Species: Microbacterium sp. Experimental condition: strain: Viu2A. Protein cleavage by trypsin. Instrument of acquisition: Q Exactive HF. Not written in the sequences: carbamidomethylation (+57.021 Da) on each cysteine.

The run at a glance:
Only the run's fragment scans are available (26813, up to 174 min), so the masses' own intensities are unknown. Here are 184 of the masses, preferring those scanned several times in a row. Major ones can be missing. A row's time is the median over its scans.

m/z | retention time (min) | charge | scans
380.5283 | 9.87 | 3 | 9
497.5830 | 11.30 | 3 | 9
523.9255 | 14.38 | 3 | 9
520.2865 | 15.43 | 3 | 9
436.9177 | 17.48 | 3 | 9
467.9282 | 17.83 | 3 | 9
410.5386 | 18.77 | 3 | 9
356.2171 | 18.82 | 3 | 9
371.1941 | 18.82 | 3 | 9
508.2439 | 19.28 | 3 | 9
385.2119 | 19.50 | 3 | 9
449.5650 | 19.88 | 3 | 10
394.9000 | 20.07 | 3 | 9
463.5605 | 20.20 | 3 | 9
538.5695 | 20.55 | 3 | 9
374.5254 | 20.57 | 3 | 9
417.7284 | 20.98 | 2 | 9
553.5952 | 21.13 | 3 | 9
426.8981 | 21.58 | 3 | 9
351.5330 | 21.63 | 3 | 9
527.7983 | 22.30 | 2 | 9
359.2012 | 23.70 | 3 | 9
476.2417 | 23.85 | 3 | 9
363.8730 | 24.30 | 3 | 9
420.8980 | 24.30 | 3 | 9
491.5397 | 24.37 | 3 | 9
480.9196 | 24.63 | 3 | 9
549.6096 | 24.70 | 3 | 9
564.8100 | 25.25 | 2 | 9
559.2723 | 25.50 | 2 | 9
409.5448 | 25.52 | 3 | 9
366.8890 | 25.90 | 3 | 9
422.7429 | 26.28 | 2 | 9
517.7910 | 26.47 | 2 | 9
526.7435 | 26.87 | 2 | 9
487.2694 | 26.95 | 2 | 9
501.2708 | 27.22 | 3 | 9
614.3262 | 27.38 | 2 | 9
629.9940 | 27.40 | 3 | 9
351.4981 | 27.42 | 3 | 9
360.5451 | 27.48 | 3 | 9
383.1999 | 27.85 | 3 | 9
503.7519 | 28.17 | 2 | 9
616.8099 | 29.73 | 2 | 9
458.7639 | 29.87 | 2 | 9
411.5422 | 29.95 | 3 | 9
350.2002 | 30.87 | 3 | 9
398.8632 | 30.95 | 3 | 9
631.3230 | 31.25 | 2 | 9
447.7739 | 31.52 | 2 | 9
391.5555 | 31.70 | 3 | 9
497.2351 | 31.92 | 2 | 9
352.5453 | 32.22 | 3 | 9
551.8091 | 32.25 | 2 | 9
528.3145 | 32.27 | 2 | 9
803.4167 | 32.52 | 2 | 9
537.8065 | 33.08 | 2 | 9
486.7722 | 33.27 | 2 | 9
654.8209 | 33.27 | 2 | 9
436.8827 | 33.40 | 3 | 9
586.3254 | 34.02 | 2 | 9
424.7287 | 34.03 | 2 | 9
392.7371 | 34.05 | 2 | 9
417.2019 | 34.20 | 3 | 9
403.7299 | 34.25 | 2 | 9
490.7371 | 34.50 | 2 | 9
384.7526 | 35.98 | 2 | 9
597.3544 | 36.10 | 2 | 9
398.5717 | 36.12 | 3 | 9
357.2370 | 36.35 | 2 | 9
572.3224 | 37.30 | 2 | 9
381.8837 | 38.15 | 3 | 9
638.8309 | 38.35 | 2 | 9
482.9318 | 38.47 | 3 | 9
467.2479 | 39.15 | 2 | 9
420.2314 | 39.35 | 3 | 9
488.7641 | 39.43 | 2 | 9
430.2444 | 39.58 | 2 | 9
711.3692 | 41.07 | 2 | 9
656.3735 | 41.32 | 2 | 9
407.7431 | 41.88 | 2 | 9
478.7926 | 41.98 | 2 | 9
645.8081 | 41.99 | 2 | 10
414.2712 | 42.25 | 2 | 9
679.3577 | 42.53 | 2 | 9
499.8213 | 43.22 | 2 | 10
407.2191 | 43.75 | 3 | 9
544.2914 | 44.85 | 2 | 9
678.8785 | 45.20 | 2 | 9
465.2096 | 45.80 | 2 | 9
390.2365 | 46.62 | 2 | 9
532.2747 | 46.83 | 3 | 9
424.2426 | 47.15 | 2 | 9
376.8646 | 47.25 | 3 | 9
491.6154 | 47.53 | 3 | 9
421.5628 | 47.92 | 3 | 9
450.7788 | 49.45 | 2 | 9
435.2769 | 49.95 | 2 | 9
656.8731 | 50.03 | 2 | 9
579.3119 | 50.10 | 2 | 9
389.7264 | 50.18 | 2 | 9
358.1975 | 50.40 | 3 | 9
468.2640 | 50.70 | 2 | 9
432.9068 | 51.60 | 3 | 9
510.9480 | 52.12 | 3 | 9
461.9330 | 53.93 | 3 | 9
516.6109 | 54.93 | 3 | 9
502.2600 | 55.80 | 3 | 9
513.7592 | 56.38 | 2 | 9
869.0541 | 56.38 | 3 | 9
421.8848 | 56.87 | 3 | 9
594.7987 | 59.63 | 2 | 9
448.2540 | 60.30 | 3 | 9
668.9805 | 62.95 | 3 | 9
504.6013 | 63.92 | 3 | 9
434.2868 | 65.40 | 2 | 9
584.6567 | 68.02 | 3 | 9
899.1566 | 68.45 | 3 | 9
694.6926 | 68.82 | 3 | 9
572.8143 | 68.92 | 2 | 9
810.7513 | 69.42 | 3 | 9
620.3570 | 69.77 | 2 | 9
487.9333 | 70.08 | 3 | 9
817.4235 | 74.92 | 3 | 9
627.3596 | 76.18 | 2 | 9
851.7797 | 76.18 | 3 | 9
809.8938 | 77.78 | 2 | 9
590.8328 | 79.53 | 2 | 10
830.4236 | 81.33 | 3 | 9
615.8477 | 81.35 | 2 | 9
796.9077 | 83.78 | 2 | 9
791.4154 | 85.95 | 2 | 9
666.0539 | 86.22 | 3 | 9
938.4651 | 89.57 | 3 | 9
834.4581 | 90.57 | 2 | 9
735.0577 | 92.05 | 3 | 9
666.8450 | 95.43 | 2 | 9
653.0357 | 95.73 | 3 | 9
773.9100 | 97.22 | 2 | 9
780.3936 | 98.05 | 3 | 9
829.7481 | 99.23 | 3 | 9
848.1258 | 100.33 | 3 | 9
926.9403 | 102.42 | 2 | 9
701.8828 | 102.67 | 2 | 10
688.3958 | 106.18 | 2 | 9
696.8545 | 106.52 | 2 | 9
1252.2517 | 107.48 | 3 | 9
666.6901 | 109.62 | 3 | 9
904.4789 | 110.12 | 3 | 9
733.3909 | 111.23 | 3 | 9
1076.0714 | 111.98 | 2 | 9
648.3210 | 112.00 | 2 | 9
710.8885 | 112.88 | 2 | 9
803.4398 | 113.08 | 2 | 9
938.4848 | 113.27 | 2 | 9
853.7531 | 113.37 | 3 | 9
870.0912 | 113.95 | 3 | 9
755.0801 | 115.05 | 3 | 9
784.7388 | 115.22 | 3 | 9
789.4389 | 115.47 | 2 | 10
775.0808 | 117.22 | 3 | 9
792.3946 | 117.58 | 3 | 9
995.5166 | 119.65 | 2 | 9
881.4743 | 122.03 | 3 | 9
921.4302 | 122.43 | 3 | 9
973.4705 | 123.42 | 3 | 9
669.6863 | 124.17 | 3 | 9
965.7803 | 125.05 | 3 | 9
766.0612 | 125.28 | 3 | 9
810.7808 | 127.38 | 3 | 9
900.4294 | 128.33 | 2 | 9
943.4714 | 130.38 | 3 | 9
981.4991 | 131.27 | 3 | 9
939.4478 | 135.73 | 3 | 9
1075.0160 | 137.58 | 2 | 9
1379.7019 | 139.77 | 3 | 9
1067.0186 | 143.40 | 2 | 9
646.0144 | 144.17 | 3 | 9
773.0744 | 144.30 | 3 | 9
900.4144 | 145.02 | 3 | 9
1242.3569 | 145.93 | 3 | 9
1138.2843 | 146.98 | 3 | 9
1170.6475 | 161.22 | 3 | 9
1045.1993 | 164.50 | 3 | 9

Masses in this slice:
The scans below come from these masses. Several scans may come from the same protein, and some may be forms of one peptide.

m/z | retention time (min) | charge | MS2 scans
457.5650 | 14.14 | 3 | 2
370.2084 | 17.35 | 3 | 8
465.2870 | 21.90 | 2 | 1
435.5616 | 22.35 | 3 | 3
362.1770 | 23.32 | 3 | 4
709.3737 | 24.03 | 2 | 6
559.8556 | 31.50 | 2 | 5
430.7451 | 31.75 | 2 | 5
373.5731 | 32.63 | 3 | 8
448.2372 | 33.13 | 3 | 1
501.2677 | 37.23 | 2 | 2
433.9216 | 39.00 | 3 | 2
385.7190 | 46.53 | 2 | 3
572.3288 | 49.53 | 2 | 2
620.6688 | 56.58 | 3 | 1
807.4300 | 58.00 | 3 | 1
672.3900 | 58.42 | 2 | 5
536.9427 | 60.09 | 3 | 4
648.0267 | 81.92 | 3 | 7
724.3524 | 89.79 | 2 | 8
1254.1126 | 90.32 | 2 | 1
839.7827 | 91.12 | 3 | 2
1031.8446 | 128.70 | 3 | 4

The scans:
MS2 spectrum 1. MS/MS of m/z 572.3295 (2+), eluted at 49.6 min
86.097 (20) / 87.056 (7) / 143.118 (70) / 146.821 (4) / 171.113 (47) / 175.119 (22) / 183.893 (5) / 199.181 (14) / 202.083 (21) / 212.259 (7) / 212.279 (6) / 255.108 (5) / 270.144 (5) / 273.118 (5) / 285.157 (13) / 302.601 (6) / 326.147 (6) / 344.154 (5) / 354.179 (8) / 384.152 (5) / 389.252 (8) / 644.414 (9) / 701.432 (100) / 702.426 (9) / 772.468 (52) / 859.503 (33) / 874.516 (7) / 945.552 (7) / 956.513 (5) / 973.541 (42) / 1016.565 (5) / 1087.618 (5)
Best hit: AVNSAGAALLTR
Reliability: very high, 99%
Protein: C4-type zinc ribbon domain-containing protein (NMQ05_08280, A0ACD4BBL3, Microbacterium maritypicum)
Annotated peaks:
mz,ion
701.43,y7
143.12,a2
772.47,y8
171.11,b2
973.54,y10
859.50,y9
175.12,y1
202.08,internal NS
86.10,imm L/I
285.16,b3
644.41,y6
389.25,y3
354.18,b4-H2O
87.06,imm N
956.51,y10-NH3
273.12,internal NSA
255.11,internal NSA-H2O

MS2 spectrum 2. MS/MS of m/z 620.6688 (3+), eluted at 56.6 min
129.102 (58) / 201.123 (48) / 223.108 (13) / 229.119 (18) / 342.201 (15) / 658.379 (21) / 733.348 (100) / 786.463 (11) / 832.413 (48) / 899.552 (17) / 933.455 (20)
Best hit: KMKPIIESTVGIRGTDD
Reliability: low, 60%
Other possibilities: another sequence or form, low, 40%
Protein: Uncharacterized protein (MLI01_26230, A0A4Y4B7H5, Microbacterium maritypicum), if the peptide is right
Annotated peaks:
mz,ion
733.35,y7
201.12,internal TV
832.41,y8
933.46,y9

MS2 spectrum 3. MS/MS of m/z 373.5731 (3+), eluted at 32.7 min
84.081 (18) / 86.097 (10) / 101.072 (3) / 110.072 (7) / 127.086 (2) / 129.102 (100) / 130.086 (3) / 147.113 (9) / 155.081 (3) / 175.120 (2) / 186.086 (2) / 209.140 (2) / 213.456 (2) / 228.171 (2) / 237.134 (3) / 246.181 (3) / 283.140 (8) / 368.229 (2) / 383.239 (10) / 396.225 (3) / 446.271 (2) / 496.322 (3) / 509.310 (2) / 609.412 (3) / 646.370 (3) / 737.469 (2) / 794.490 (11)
Best hit: VKPGQLIHVK
Reliability: very high, 99%
Protein: 30S ribosomal protein S4 (rpsD, A0ACD4BAF8, Microbacterium maritypicum)
Annotated peaks:
mz,ion
129.10,y1-H2O
84.08,imm K-NH3
794.49,y7
383.24,y3
86.10,imm L/I
147.11,y1
283.14,internal PGQ
110.07,imm H
609.41,y5
646.37,internal PGQLIH
130.09,y1-NH3
101.07,imm Q
246.18,y2
496.32,y4
396.23,internal PGQL
228.17,b2
509.31,internal PGQLI
737.47,y6
446.27,y8++

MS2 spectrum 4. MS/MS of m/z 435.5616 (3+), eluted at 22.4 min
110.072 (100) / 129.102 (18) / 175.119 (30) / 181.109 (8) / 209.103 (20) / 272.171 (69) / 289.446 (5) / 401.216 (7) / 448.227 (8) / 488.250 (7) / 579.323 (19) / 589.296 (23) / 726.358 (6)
Best hit: HAGSILHTSPER
Reliability: very high, 99%
Protein: Glycoside hydrolase family 3 C-terminal domain-containing protein (NMQ05_01810, A0ACD4B782, Microbacterium maritypicum)
Annotated peaks:
mz,ion
110.07,imm H
175.12,y1
589.30,y5
209.10,b2
579.32,b6
181.11,a2
448.23,b5-H2O
488.25,y4
401.22,y3
726.36,y6

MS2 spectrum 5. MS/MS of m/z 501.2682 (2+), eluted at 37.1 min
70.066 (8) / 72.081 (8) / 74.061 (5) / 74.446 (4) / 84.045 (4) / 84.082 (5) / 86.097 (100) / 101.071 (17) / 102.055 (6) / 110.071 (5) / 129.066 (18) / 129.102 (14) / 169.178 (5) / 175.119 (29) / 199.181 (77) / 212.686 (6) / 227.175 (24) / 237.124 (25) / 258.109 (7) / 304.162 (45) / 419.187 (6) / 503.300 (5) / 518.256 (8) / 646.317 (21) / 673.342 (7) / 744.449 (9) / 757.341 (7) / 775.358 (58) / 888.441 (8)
Best hit: LLEQVDER
Reliability: very high, 99%
Protein: Tyrosine-protein phosphatase (PWF71_10345, A0AAJ5SJW3, Microbacterium maritypicum)
Annotated peaks:
mz,ion
86.10,imm L/I
199.18,a2
775.36,y6
304.16,y2
175.12,y1
227.18,b2
646.32,y5
101.07,imm Q
888.44,y7
518.26,y4
72.08,imm V
757.34,y6-H2O
258.11,internal EQ
102.06,imm E
419.19,y3
84.05,imm E-H2O

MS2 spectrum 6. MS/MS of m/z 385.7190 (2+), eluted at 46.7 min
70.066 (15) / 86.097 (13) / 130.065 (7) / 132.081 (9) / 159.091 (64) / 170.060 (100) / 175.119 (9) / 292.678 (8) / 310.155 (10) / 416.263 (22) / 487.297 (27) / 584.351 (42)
Best hit: WPAAGIR
Reliability: very high, 99%
Protein: CoA-acylating methylmalonate-semialdehyde dehydrogenase (NMQ05_15970, A0ACD4B5F0, Microbacterium maritypicum)
Annotated peaks:
mz,ion
159.09,imm W
584.35,y6
487.30,y5
416.26,y4
70.07,imm P
86.10,imm L/I
175.12,y1
292.68,y6++

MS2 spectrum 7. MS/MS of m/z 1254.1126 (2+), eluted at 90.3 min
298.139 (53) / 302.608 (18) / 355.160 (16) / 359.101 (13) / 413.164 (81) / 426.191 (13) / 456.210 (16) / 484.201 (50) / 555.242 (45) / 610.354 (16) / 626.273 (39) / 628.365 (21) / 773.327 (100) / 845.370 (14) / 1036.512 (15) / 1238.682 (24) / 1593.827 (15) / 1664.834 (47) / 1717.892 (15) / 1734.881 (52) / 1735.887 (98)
Best hit: GKLSLEPVLDDAPAADAAPAEDAAAE
Reliability: low, 60%
Other possibilities: another sequence or form, low, 40%
Protein: Polyribonucleotide nucleotidyltransferase (pnp, A0A4Y4B6L8, Microbacterium maritypicum), if the peptide is right
Annotated peaks:
mz,ion
773.33,y8
1735.89,b18 M+1
413.16,internal PAED
298.14,internal PAE
1734.88,b18
484.20,internal PAEDA
555.24,internal PAEDAA
1238.68,b12
628.37,b6
355.16,internal DAPA
610.35,b6-H2O
1717.89,b18-NH3

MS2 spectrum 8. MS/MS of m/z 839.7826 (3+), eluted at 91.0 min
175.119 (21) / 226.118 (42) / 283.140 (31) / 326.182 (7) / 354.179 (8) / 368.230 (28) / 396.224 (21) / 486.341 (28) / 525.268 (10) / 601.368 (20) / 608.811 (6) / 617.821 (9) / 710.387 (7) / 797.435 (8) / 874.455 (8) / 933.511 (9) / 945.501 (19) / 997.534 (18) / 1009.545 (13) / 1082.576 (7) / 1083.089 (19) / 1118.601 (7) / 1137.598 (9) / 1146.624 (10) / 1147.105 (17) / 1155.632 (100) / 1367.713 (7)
Best hit: GAPGAGLELVERPDPIAGTDDVVIR
Reliability: high, 90%
Protein: L-threonine 3-dehydrogenase (F6W70_09925, A0AAD3X5K5, Microbacterium maritypicum)
Annotated peaks:
mz,ion
1155.63,y11
226.12,b3
283.14,b4
486.34,y4
175.12,y1
396.22,internal PGAGL
601.37,y5
945.50,y9
997.53,y18++
525.27,internal PGAGLE
1146.62,y22++
1137.60,y22-H2O++
354.18,b5
874.46,y8
1367.71,y13
1082.58,y20++
326.18,a5

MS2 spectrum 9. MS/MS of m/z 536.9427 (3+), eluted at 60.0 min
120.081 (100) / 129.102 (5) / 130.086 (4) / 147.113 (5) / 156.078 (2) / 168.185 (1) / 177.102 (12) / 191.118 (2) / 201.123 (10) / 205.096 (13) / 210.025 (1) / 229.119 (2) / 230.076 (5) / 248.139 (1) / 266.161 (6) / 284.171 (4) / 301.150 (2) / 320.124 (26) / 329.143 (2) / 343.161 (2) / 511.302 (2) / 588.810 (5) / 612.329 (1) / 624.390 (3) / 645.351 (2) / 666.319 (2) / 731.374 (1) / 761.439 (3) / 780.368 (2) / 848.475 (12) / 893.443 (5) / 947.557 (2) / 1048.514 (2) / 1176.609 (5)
Best hit: FGDLGGDVSHLNLHK
Reliability: very high, 99%
Protein: Glycine dehydrogenase (decarboxylating) (gcvP, A0AAJ5SK22, Microbacterium maritypicum)
Annotated peaks:
mz,ion
120.08,imm F
320.12,b3
205.10,b2
177.10,a2
848.48,y7
201.12,internal DL-CO
266.16,y2-H2O
147.11,y1
1176.61,y11
129.10,y1-H2O
588.81,y11++
230.08,internal GGD
130.09,y1-NH3
284.17,y2
624.39,y5
761.44,y6
511.30,y4
343.16,internal GDLG
229.12,internal DL
645.35,y12++
329.14,internal GGDV
731.37,y14++

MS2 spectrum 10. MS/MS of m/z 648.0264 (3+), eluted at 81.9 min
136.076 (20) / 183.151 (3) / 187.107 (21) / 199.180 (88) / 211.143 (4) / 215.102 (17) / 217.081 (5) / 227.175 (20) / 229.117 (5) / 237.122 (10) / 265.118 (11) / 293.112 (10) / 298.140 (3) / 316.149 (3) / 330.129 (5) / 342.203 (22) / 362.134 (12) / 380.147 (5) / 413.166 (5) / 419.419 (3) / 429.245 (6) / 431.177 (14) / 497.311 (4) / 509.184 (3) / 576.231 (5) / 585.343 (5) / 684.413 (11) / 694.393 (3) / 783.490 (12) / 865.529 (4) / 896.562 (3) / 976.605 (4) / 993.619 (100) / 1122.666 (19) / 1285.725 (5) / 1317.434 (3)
Best hit: LIDVDTYEPLVVRPNAK
Reliability: very high, 99%
Protein: Cytochrome bc1 complex cytochrome b subunit (F6W70_10200, A0AAD3X5L8, Microbacterium maritypicum)
Annotated peaks:
mz,ion
993.62,y9
199.18,a2
342.20,b3
187.11,internal DV-CO
136.08,imm Y
227.18,b2
1122.67,y10
215.10,internal DV
431.18,internal DVDT
783.49,y7
362.13,internal DTY-H2O
684.41,y6
265.12,internal TY
237.12,internal TY-CO
293.11,internal YE
429.25,y4
229.12,internal ID
330.13,internal DVD
1285.73,y11
217.08,internal DT
380.15,internal DTY
585.34,y5
211.14,internal PL
497.31,y9++
976.61,y9-NH3
316.15,internal VDT
896.56,y8
509.18,internal DTYE
298.14,internal VDT-H2O
183.15,internal PL-CO

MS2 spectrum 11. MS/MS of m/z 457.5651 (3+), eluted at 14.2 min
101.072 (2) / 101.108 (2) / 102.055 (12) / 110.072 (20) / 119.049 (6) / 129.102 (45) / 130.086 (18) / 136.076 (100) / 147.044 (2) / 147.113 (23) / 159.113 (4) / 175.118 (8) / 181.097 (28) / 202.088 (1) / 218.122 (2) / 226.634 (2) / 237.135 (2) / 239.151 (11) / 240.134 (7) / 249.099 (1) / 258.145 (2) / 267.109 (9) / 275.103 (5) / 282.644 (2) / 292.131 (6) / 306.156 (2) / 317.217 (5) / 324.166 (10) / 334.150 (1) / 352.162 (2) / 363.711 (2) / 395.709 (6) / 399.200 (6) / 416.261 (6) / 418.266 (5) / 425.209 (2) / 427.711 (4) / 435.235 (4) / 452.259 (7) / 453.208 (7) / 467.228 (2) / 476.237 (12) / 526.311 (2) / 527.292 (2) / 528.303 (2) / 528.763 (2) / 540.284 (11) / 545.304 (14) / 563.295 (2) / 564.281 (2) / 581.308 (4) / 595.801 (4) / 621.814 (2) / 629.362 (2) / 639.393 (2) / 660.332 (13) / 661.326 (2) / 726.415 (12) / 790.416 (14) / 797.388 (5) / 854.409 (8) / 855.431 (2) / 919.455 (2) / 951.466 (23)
Best hit: YQKPGHDEQLR
Reliability: very high, 99%
Protein: Multifunctional oxoglutarate decarboxylase/oxoglutarate dehydrogenase thiamine pyrophosphate-binding subunit/dihydrolipoyllysine-residue succinyltransferase subunit (F6W70_06085, A0AAD3ZZE2, Microbacterium maritypicum)
Annotated peaks:
mz,ion
136.08,imm Y
951.47,y8
110.07,imm H
545.30,y4
660.33,y5
476.24,y8++
102.06,imm E
540.28,y9++
854.41,y7
175.12,y1
416.26,y3
292.13,b2
399.20,y6++
797.39,y6
275.10,b2-NH3
427.71,y7++
595.80,y10-NH3++
467.23,y8-H2O++
101.07,imm Q
101.11,imm K
527.29,y4-H2O
Probable second peptide in the scan: KSVHEPM(+15.99)QTGIK, charge 3, m/z 457.57; its peaks: y1 147.11, y3 317.22, y4 418.27, b4 452.26, b5 581.31, y7 790.42, y8 919.46

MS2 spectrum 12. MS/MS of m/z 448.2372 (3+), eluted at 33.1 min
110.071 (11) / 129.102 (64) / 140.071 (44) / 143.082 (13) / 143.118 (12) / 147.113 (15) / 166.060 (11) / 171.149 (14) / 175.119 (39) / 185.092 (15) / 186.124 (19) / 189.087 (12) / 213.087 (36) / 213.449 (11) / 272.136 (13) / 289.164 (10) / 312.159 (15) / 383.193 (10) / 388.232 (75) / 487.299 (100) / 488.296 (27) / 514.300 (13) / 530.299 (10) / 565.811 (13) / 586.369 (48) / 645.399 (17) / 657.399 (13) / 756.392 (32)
Best hit: (-17.03)-QTADDAIKDRVK
Reliability: high, 90%
Protein: Polyribonucleotide nucleotidyltransferase (pnp, A0A4Y4B6L8, Microbacterium maritypicum)
Annotated peaks:
mz,ion
129.10,y1-H2O
213.09,b2
645.40,y5
185.09,a2
147.11,y1
565.81,y10++
530.30,y9++
Probable second peptide in the scan: STGKPDVAVVVNR, charge 3, m/z 447.92; its peaks: y1 175.12, b2 189.09, y2 289.16, y3 388.23, y4 487.30, y5 586.37, y6 657.40, b8 756.39

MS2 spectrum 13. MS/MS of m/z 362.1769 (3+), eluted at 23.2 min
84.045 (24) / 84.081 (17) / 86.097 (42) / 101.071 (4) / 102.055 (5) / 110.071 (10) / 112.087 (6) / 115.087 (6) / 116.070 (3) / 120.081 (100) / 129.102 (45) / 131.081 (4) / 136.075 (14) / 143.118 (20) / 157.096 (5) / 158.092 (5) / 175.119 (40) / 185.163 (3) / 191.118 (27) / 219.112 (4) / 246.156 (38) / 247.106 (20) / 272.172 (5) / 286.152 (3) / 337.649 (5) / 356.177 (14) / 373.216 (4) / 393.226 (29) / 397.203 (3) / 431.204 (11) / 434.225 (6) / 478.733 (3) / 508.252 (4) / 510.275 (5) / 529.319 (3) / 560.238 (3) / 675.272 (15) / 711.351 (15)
Best hit: QYREDFAR
Reliability: very high, 99%
Protein: Ferrochelatase (NMQ05_09365, A0ACD4B174, Microbacterium maritypicum)
Annotated peaks:
mz,ion
120.08,imm F
175.12,y1
246.16,y2
393.23,y3
191.12,internal FA-CO
84.05,imm E-H2O
675.27,b5-NH3
356.18,parent-H2O+++
136.08,imm Y
431.20,b3-NH3
112.09,imm R-NH3
158.09,y1-NH3
102.06,imm E
337.65,b5-H2O++
508.25,y4
101.07,a1
219.11,internal FA
478.73,y7++
397.20,y6++
286.15,internal RE

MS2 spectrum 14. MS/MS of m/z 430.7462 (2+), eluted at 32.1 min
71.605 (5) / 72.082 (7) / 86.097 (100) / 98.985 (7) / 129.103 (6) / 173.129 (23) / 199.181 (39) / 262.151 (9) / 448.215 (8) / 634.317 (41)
Best hit: ILSVGESR
Reliability: high, 90%
Protein: Cytochrome C5 (NMQ05_00760, A0ACD4B6C8, Microbacterium maritypicum)
Annotated peaks:
mz,ion
86.10,imm L/I
634.32,y6
199.18,a2
262.15,y2
448.22,y4
72.08,imm V

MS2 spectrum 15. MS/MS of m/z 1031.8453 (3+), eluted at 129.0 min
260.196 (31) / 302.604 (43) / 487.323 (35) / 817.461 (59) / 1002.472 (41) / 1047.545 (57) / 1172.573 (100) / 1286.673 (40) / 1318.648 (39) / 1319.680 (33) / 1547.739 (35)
Best hit: VVTKADGSEDVAIMMVEAEATEGSWNLIK
Reliability: high, 90%
Protein: a variant or close relative of Polyribonucleotide nucleotidyltransferase (pnp, A0A4Y4B6L8, Microbacterium maritypicum)
Annotated peaks:
mz,ion
1172.57,b12
817.46,y7
1047.55,y9
1002.47,b10
1318.65,y12
1547.74,b15
487.32,y4
260.20,y2

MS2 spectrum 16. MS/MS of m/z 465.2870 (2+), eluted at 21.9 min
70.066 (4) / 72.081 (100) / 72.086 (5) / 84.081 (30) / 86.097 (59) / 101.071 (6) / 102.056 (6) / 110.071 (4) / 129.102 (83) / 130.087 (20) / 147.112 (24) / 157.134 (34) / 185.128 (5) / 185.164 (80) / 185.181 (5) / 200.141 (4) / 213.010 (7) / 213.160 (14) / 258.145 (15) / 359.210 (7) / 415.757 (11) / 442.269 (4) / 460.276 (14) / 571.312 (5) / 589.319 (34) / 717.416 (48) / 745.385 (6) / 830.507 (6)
Best hit: VLKEALEK
Reliability: very high, 99%
Protein: Ferrochelatase (NMQ05_09365, A0ACD4B174, Microbacterium maritypicum)
Annotated peaks:
mz,ion
72.08,imm V
129.10,y1-H2O
185.16,a2
86.10,imm L/I
717.42,y6
157.13,internal AL-CO
589.32,y5
84.08,imm K-NH3
147.11,y1
130.09,y1-NH3
258.15,y2-H2O
213.16,b2
460.28,y4
415.76,y7++
359.21,y6++
830.51,y7
102.06,imm E
571.31,y5-H2O
185.13,internal AL
442.27,y4-H2O

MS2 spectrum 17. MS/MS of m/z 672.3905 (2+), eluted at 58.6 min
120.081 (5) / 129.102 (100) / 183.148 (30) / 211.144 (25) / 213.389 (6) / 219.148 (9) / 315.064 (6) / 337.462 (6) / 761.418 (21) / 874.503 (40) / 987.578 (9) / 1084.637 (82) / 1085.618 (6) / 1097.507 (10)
Best hit: MKPIIESTVGIR
Reliability: high, 90%
Protein: Uncharacterized protein (MLI01_26230, A0A4Y4B7H5, Microbacterium maritypicum)
Annotated peaks:
mz,ion
1084.64,y10
874.50,y8
183.15,internal PI-CO
211.14,internal PI
761.42,y7
987.58,y9

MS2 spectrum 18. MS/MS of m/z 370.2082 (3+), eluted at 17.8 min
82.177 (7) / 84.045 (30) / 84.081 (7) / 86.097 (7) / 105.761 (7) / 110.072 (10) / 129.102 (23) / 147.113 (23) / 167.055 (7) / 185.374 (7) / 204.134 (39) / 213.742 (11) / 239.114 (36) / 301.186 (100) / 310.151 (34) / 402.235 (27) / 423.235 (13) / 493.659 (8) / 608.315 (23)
Best hit: THAIGQVTPGK
Reliability: very high, 99%
Protein: 30S ribosomal protein S1 (rpsA, A0ACD4B9M4, Microbacterium maritypicum)
Annotated peaks:
mz,ion
301.19,y3
204.13,y2
239.11,b2
310.15,b3
84.05,imm Q-NH3
402.24,y4
608.32,b6
147.11,y1
129.10,y1-H2O
423.24,b4
110.07,imm H
84.08,imm K-NH3
86.10,imm L/I

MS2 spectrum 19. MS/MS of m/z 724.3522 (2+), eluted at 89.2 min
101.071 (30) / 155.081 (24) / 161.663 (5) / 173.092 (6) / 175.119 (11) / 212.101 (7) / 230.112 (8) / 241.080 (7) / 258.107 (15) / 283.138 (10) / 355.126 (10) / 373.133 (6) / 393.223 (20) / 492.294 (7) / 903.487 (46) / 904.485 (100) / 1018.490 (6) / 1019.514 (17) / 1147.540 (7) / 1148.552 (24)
Best hit: ATQEDPWQVFAR
Reliability: very high, 99%
Protein: 30S ribosomal protein S1 (rpsA, A0ACD4B9M4, Microbacterium maritypicum)
Annotated peaks:
mz,ion
903.49,y7
101.07,imm Q
155.08,b2-H2O
393.22,y3
175.12,y1
283.14,b3-H2O
355.13,internal QED-H2O
492.29,y4
1147.54,y9
1018.49,y8
373.13,internal QED
173.09,b2

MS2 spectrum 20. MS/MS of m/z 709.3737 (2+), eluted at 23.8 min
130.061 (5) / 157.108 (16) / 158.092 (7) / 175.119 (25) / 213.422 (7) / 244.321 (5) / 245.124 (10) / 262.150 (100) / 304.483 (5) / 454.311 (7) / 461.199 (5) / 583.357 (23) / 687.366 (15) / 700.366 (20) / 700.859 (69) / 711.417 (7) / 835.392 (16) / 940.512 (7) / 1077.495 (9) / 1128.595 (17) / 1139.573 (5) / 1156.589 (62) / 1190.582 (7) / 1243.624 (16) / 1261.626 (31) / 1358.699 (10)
Best hit: RALLEQTQSESR
Reliability: very high, 99%
Protein: 30S ribosomal protein S1 (rpsA, A0ACD4B9M4, Microbacterium maritypicum)
Annotated peaks:
mz,ion
262.15,y2
700.86,parent-NH3++
1156.59,b10
1261.63,y11
175.12,y1
583.36,b5
700.37,parent-H2O++
1128.60,a10
1243.62,b11
835.39,y7
157.11,y1-H2O
245.12,y2-NH3
1190.58,y10
454.31,b4
158.09,y1-NH3
940.51,b8
711.42,b6
1139.57,b10-NH3
461.20,y4-NH3

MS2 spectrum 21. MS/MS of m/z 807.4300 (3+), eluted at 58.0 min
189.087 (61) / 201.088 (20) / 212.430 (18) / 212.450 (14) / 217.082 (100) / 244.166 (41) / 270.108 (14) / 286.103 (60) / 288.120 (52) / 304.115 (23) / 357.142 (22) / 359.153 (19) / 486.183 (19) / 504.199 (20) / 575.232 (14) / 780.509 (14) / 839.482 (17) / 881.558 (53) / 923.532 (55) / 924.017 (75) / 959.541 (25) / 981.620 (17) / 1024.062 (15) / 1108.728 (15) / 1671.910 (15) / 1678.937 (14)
Best hit: SESAEAPAPVEEDKVTPLRGLPK
Reliability: high, 90%
Protein: Multifunctional oxoglutarate decarboxylase/oxoglutarate dehydrogenase thiamine pyrophosphate-binding subunit/dihydrolipoyllysine-residue succinyltransferase subunit (F6W70_06085, A0AAD3ZZE2, Microbacterium maritypicum)
Annotated peaks:
mz,ion
217.08,b2
189.09,a2
286.10,b3-H2O
923.53,y17++
881.56,y8
288.12,internal ESA
244.17,y2
304.12,b3
357.14,b4-H2O
201.09,internal AE
504.20,b5
486.18,b5-H2O
839.48,y15++
1108.73,y10
270.11,internal ESA-H2O
575.23,b6
780.51,y7

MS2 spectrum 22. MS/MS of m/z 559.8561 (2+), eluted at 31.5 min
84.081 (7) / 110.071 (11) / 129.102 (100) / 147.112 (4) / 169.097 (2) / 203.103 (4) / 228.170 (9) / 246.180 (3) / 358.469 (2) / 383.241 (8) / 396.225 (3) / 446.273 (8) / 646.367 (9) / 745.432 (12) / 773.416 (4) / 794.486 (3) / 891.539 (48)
Same neutral mass as scan 3, in a different charge state. Shared peaks include scan 3's b2, y1, y2, y3, y7 and y8++.
Best hit: VKPGQLIHVK
Reliability: very high, 99%
Protein: 30S ribosomal protein S4 (rpsD, A0ACD4BAF8, Microbacterium maritypicum)
Annotated peaks:
mz,ion
129.10,y1-H2O
891.54,y8
110.07,imm H
228.17,b2
646.37,internal PGQLIH
383.24,y3
446.27,y8++
84.08,imm K-NH3
147.11,y1
794.49,y7
396.23,internal PGQL
246.18,y2

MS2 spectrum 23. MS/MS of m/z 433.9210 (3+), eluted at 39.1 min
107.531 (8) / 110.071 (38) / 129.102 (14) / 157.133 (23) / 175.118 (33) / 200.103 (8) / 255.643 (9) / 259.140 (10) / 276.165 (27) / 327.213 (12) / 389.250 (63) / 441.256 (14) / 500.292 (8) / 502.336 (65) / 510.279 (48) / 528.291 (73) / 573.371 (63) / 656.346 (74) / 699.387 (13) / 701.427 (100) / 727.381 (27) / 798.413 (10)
Compared with scan 1, the neutral mass is about 156.10 Da heavier. Shared peaks include that scan's y1, y3 and y7. Moved by the same mass: that scan's b2 to 327.21 (b3 here), b3 to 441.26 (b4 here).
Best hit: RAVNSAGAALLTR
Reliability: very high, 99%
Protein: C4-type zinc ribbon domain-containing protein (NMQ05_08280, A0ACD4BBL3, Microbacterium maritypicum)
Annotated peaks:
mz,ion
701.43,y7
656.35,b7
528.29,b5
502.34,y4
389.25,y3
573.37,y5
510.28,b5-H2O
175.12,y1
276.17,y2
727.38,b8
441.26,b4
699.39,a8
327.21,b3
798.41,b9
259.14,y2-NH3
255.64,b5-H2O++
500.29,a5
200.10,internal AGA

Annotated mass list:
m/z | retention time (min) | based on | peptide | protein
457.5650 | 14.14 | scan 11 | YQKPGHDEQLR | Multifunctional oxoglutarate decarboxylase/oxoglutarate dehydrogenase thiamine pyrophosphate-binding subunit/dihydrolipoyllysine-residue succinyltransferase subunit (A0AAD3ZZE2)
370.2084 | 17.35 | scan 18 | THAIGQVTPGK | rpsA
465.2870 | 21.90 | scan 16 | VLKEALEK | Ferrochelatase (A0ACD4B174)
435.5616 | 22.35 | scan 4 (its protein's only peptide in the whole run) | HAGSILHTSPER | Glycoside hydrolase family 3 C-terminal domain-containing protein (A0ACD4B782) (rests on one peptide)
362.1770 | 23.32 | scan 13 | QYREDFAR | Ferrochelatase (A0ACD4B174)
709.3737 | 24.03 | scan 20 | RALLEQTQSESR | rpsA
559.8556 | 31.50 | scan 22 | VKPGQLIHVK | rpsD
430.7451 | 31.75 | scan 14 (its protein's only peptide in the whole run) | ILSVGESR | Cytochrome C5 (A0ACD4B6C8) (rests on one peptide)
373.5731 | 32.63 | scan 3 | VKPGQLIHVK | rpsD
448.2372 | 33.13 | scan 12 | (-17.03)-QTADDAIKDRVK | pnp
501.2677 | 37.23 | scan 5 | LLEQVDER | Tyrosine-protein phosphatase (A0AAJ5SJW3)
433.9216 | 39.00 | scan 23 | RAVNSAGAALLTR | C4-type zinc ribbon domain-containing protein (A0ACD4BBL3)
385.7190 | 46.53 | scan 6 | WPAAGIR | CoA-acylating methylmalonate-semialdehyde dehydrogenase (A0ACD4B5F0)
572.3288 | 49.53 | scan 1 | AVNSAGAALLTR | C4-type zinc ribbon domain-containing protein (A0ACD4BBL3)
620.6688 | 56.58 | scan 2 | KMKPIIESTVGIRGTDD (uncertain) | Uncharacterized protein (A0A4Y4B7H5), if the peptide is right
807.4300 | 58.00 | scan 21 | SESAEAPAPVEEDKVTPLRGLPK | Multifunctional oxoglutarate decarboxylase/oxoglutarate dehydrogenase thiamine pyrophosphate-binding subunit/dihydrolipoyllysine-residue succinyltransferase subunit (A0AAD3ZZE2)
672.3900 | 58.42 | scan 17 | MKPIIESTVGIR | Uncharacterized protein (A0A4Y4B7H5)
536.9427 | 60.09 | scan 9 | FGDLGGDVSHLNLHK | gcvP
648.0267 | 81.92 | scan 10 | LIDVDTYEPLVVRPNAK | Cytochrome bc1 complex cytochrome b subunit (A0AAD3X5L8)
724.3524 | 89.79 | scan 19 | ATQEDPWQVFAR | rpsA
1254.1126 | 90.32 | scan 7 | GKLSLEPVLDDAPAADAAPAEDAAAE (uncertain) | pnp, if the peptide is right
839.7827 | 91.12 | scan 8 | GAPGAGLELVERPDPIAGTDDVVIR | L-threonine 3-dehydrogenase (A0AAD3X5K5)
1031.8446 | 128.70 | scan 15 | VVTKADGSEDVAIMMVEAEATEGSWNLIK | a variant or close relative of pnp

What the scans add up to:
- Scans 1 and 23: 2 peptides of C4-type zinc ribbon domain-containing protein (NMQ05_08280, A0ACD4BBL3, Microbacterium maritypicum). These scans cover residues 187-199 of its 244 residues.
- Scans 11 and 21: 2 peptides of Multifunctional oxoglutarate decarboxylase/oxoglutarate dehydrogenase thiamine pyrophosphate-binding subunit/dihydrolipoyllysine-residue succinyltransferase subunit (F6W70_06085, A0AAD3ZZE2, Microbacterium maritypicum). These scans cover residues 105-127 and 489-499 of its 1228 residues.
- Scans 12 and 15: 2 peptides of Polyribonucleotide nucleotidyltransferase (pnp, A0A4Y4B6L8, Microbacterium maritypicum) or of its close relatives. Scan 7 may belong here too.
- Scans 13 and 16: 2 peptides of Ferrochelatase (NMQ05_09365, A0ACD4B174, Microbacterium maritypicum). These scans cover residues 86-93 and 146-153 of its 394 residues.
- Scans 18, 19 and 20: 3 peptides of 30S ribosomal protein S1 (rpsA, A0ACD4B9M4, Microbacterium maritypicum). These scans cover residues 190-201 and 280-302 of its 484 residues.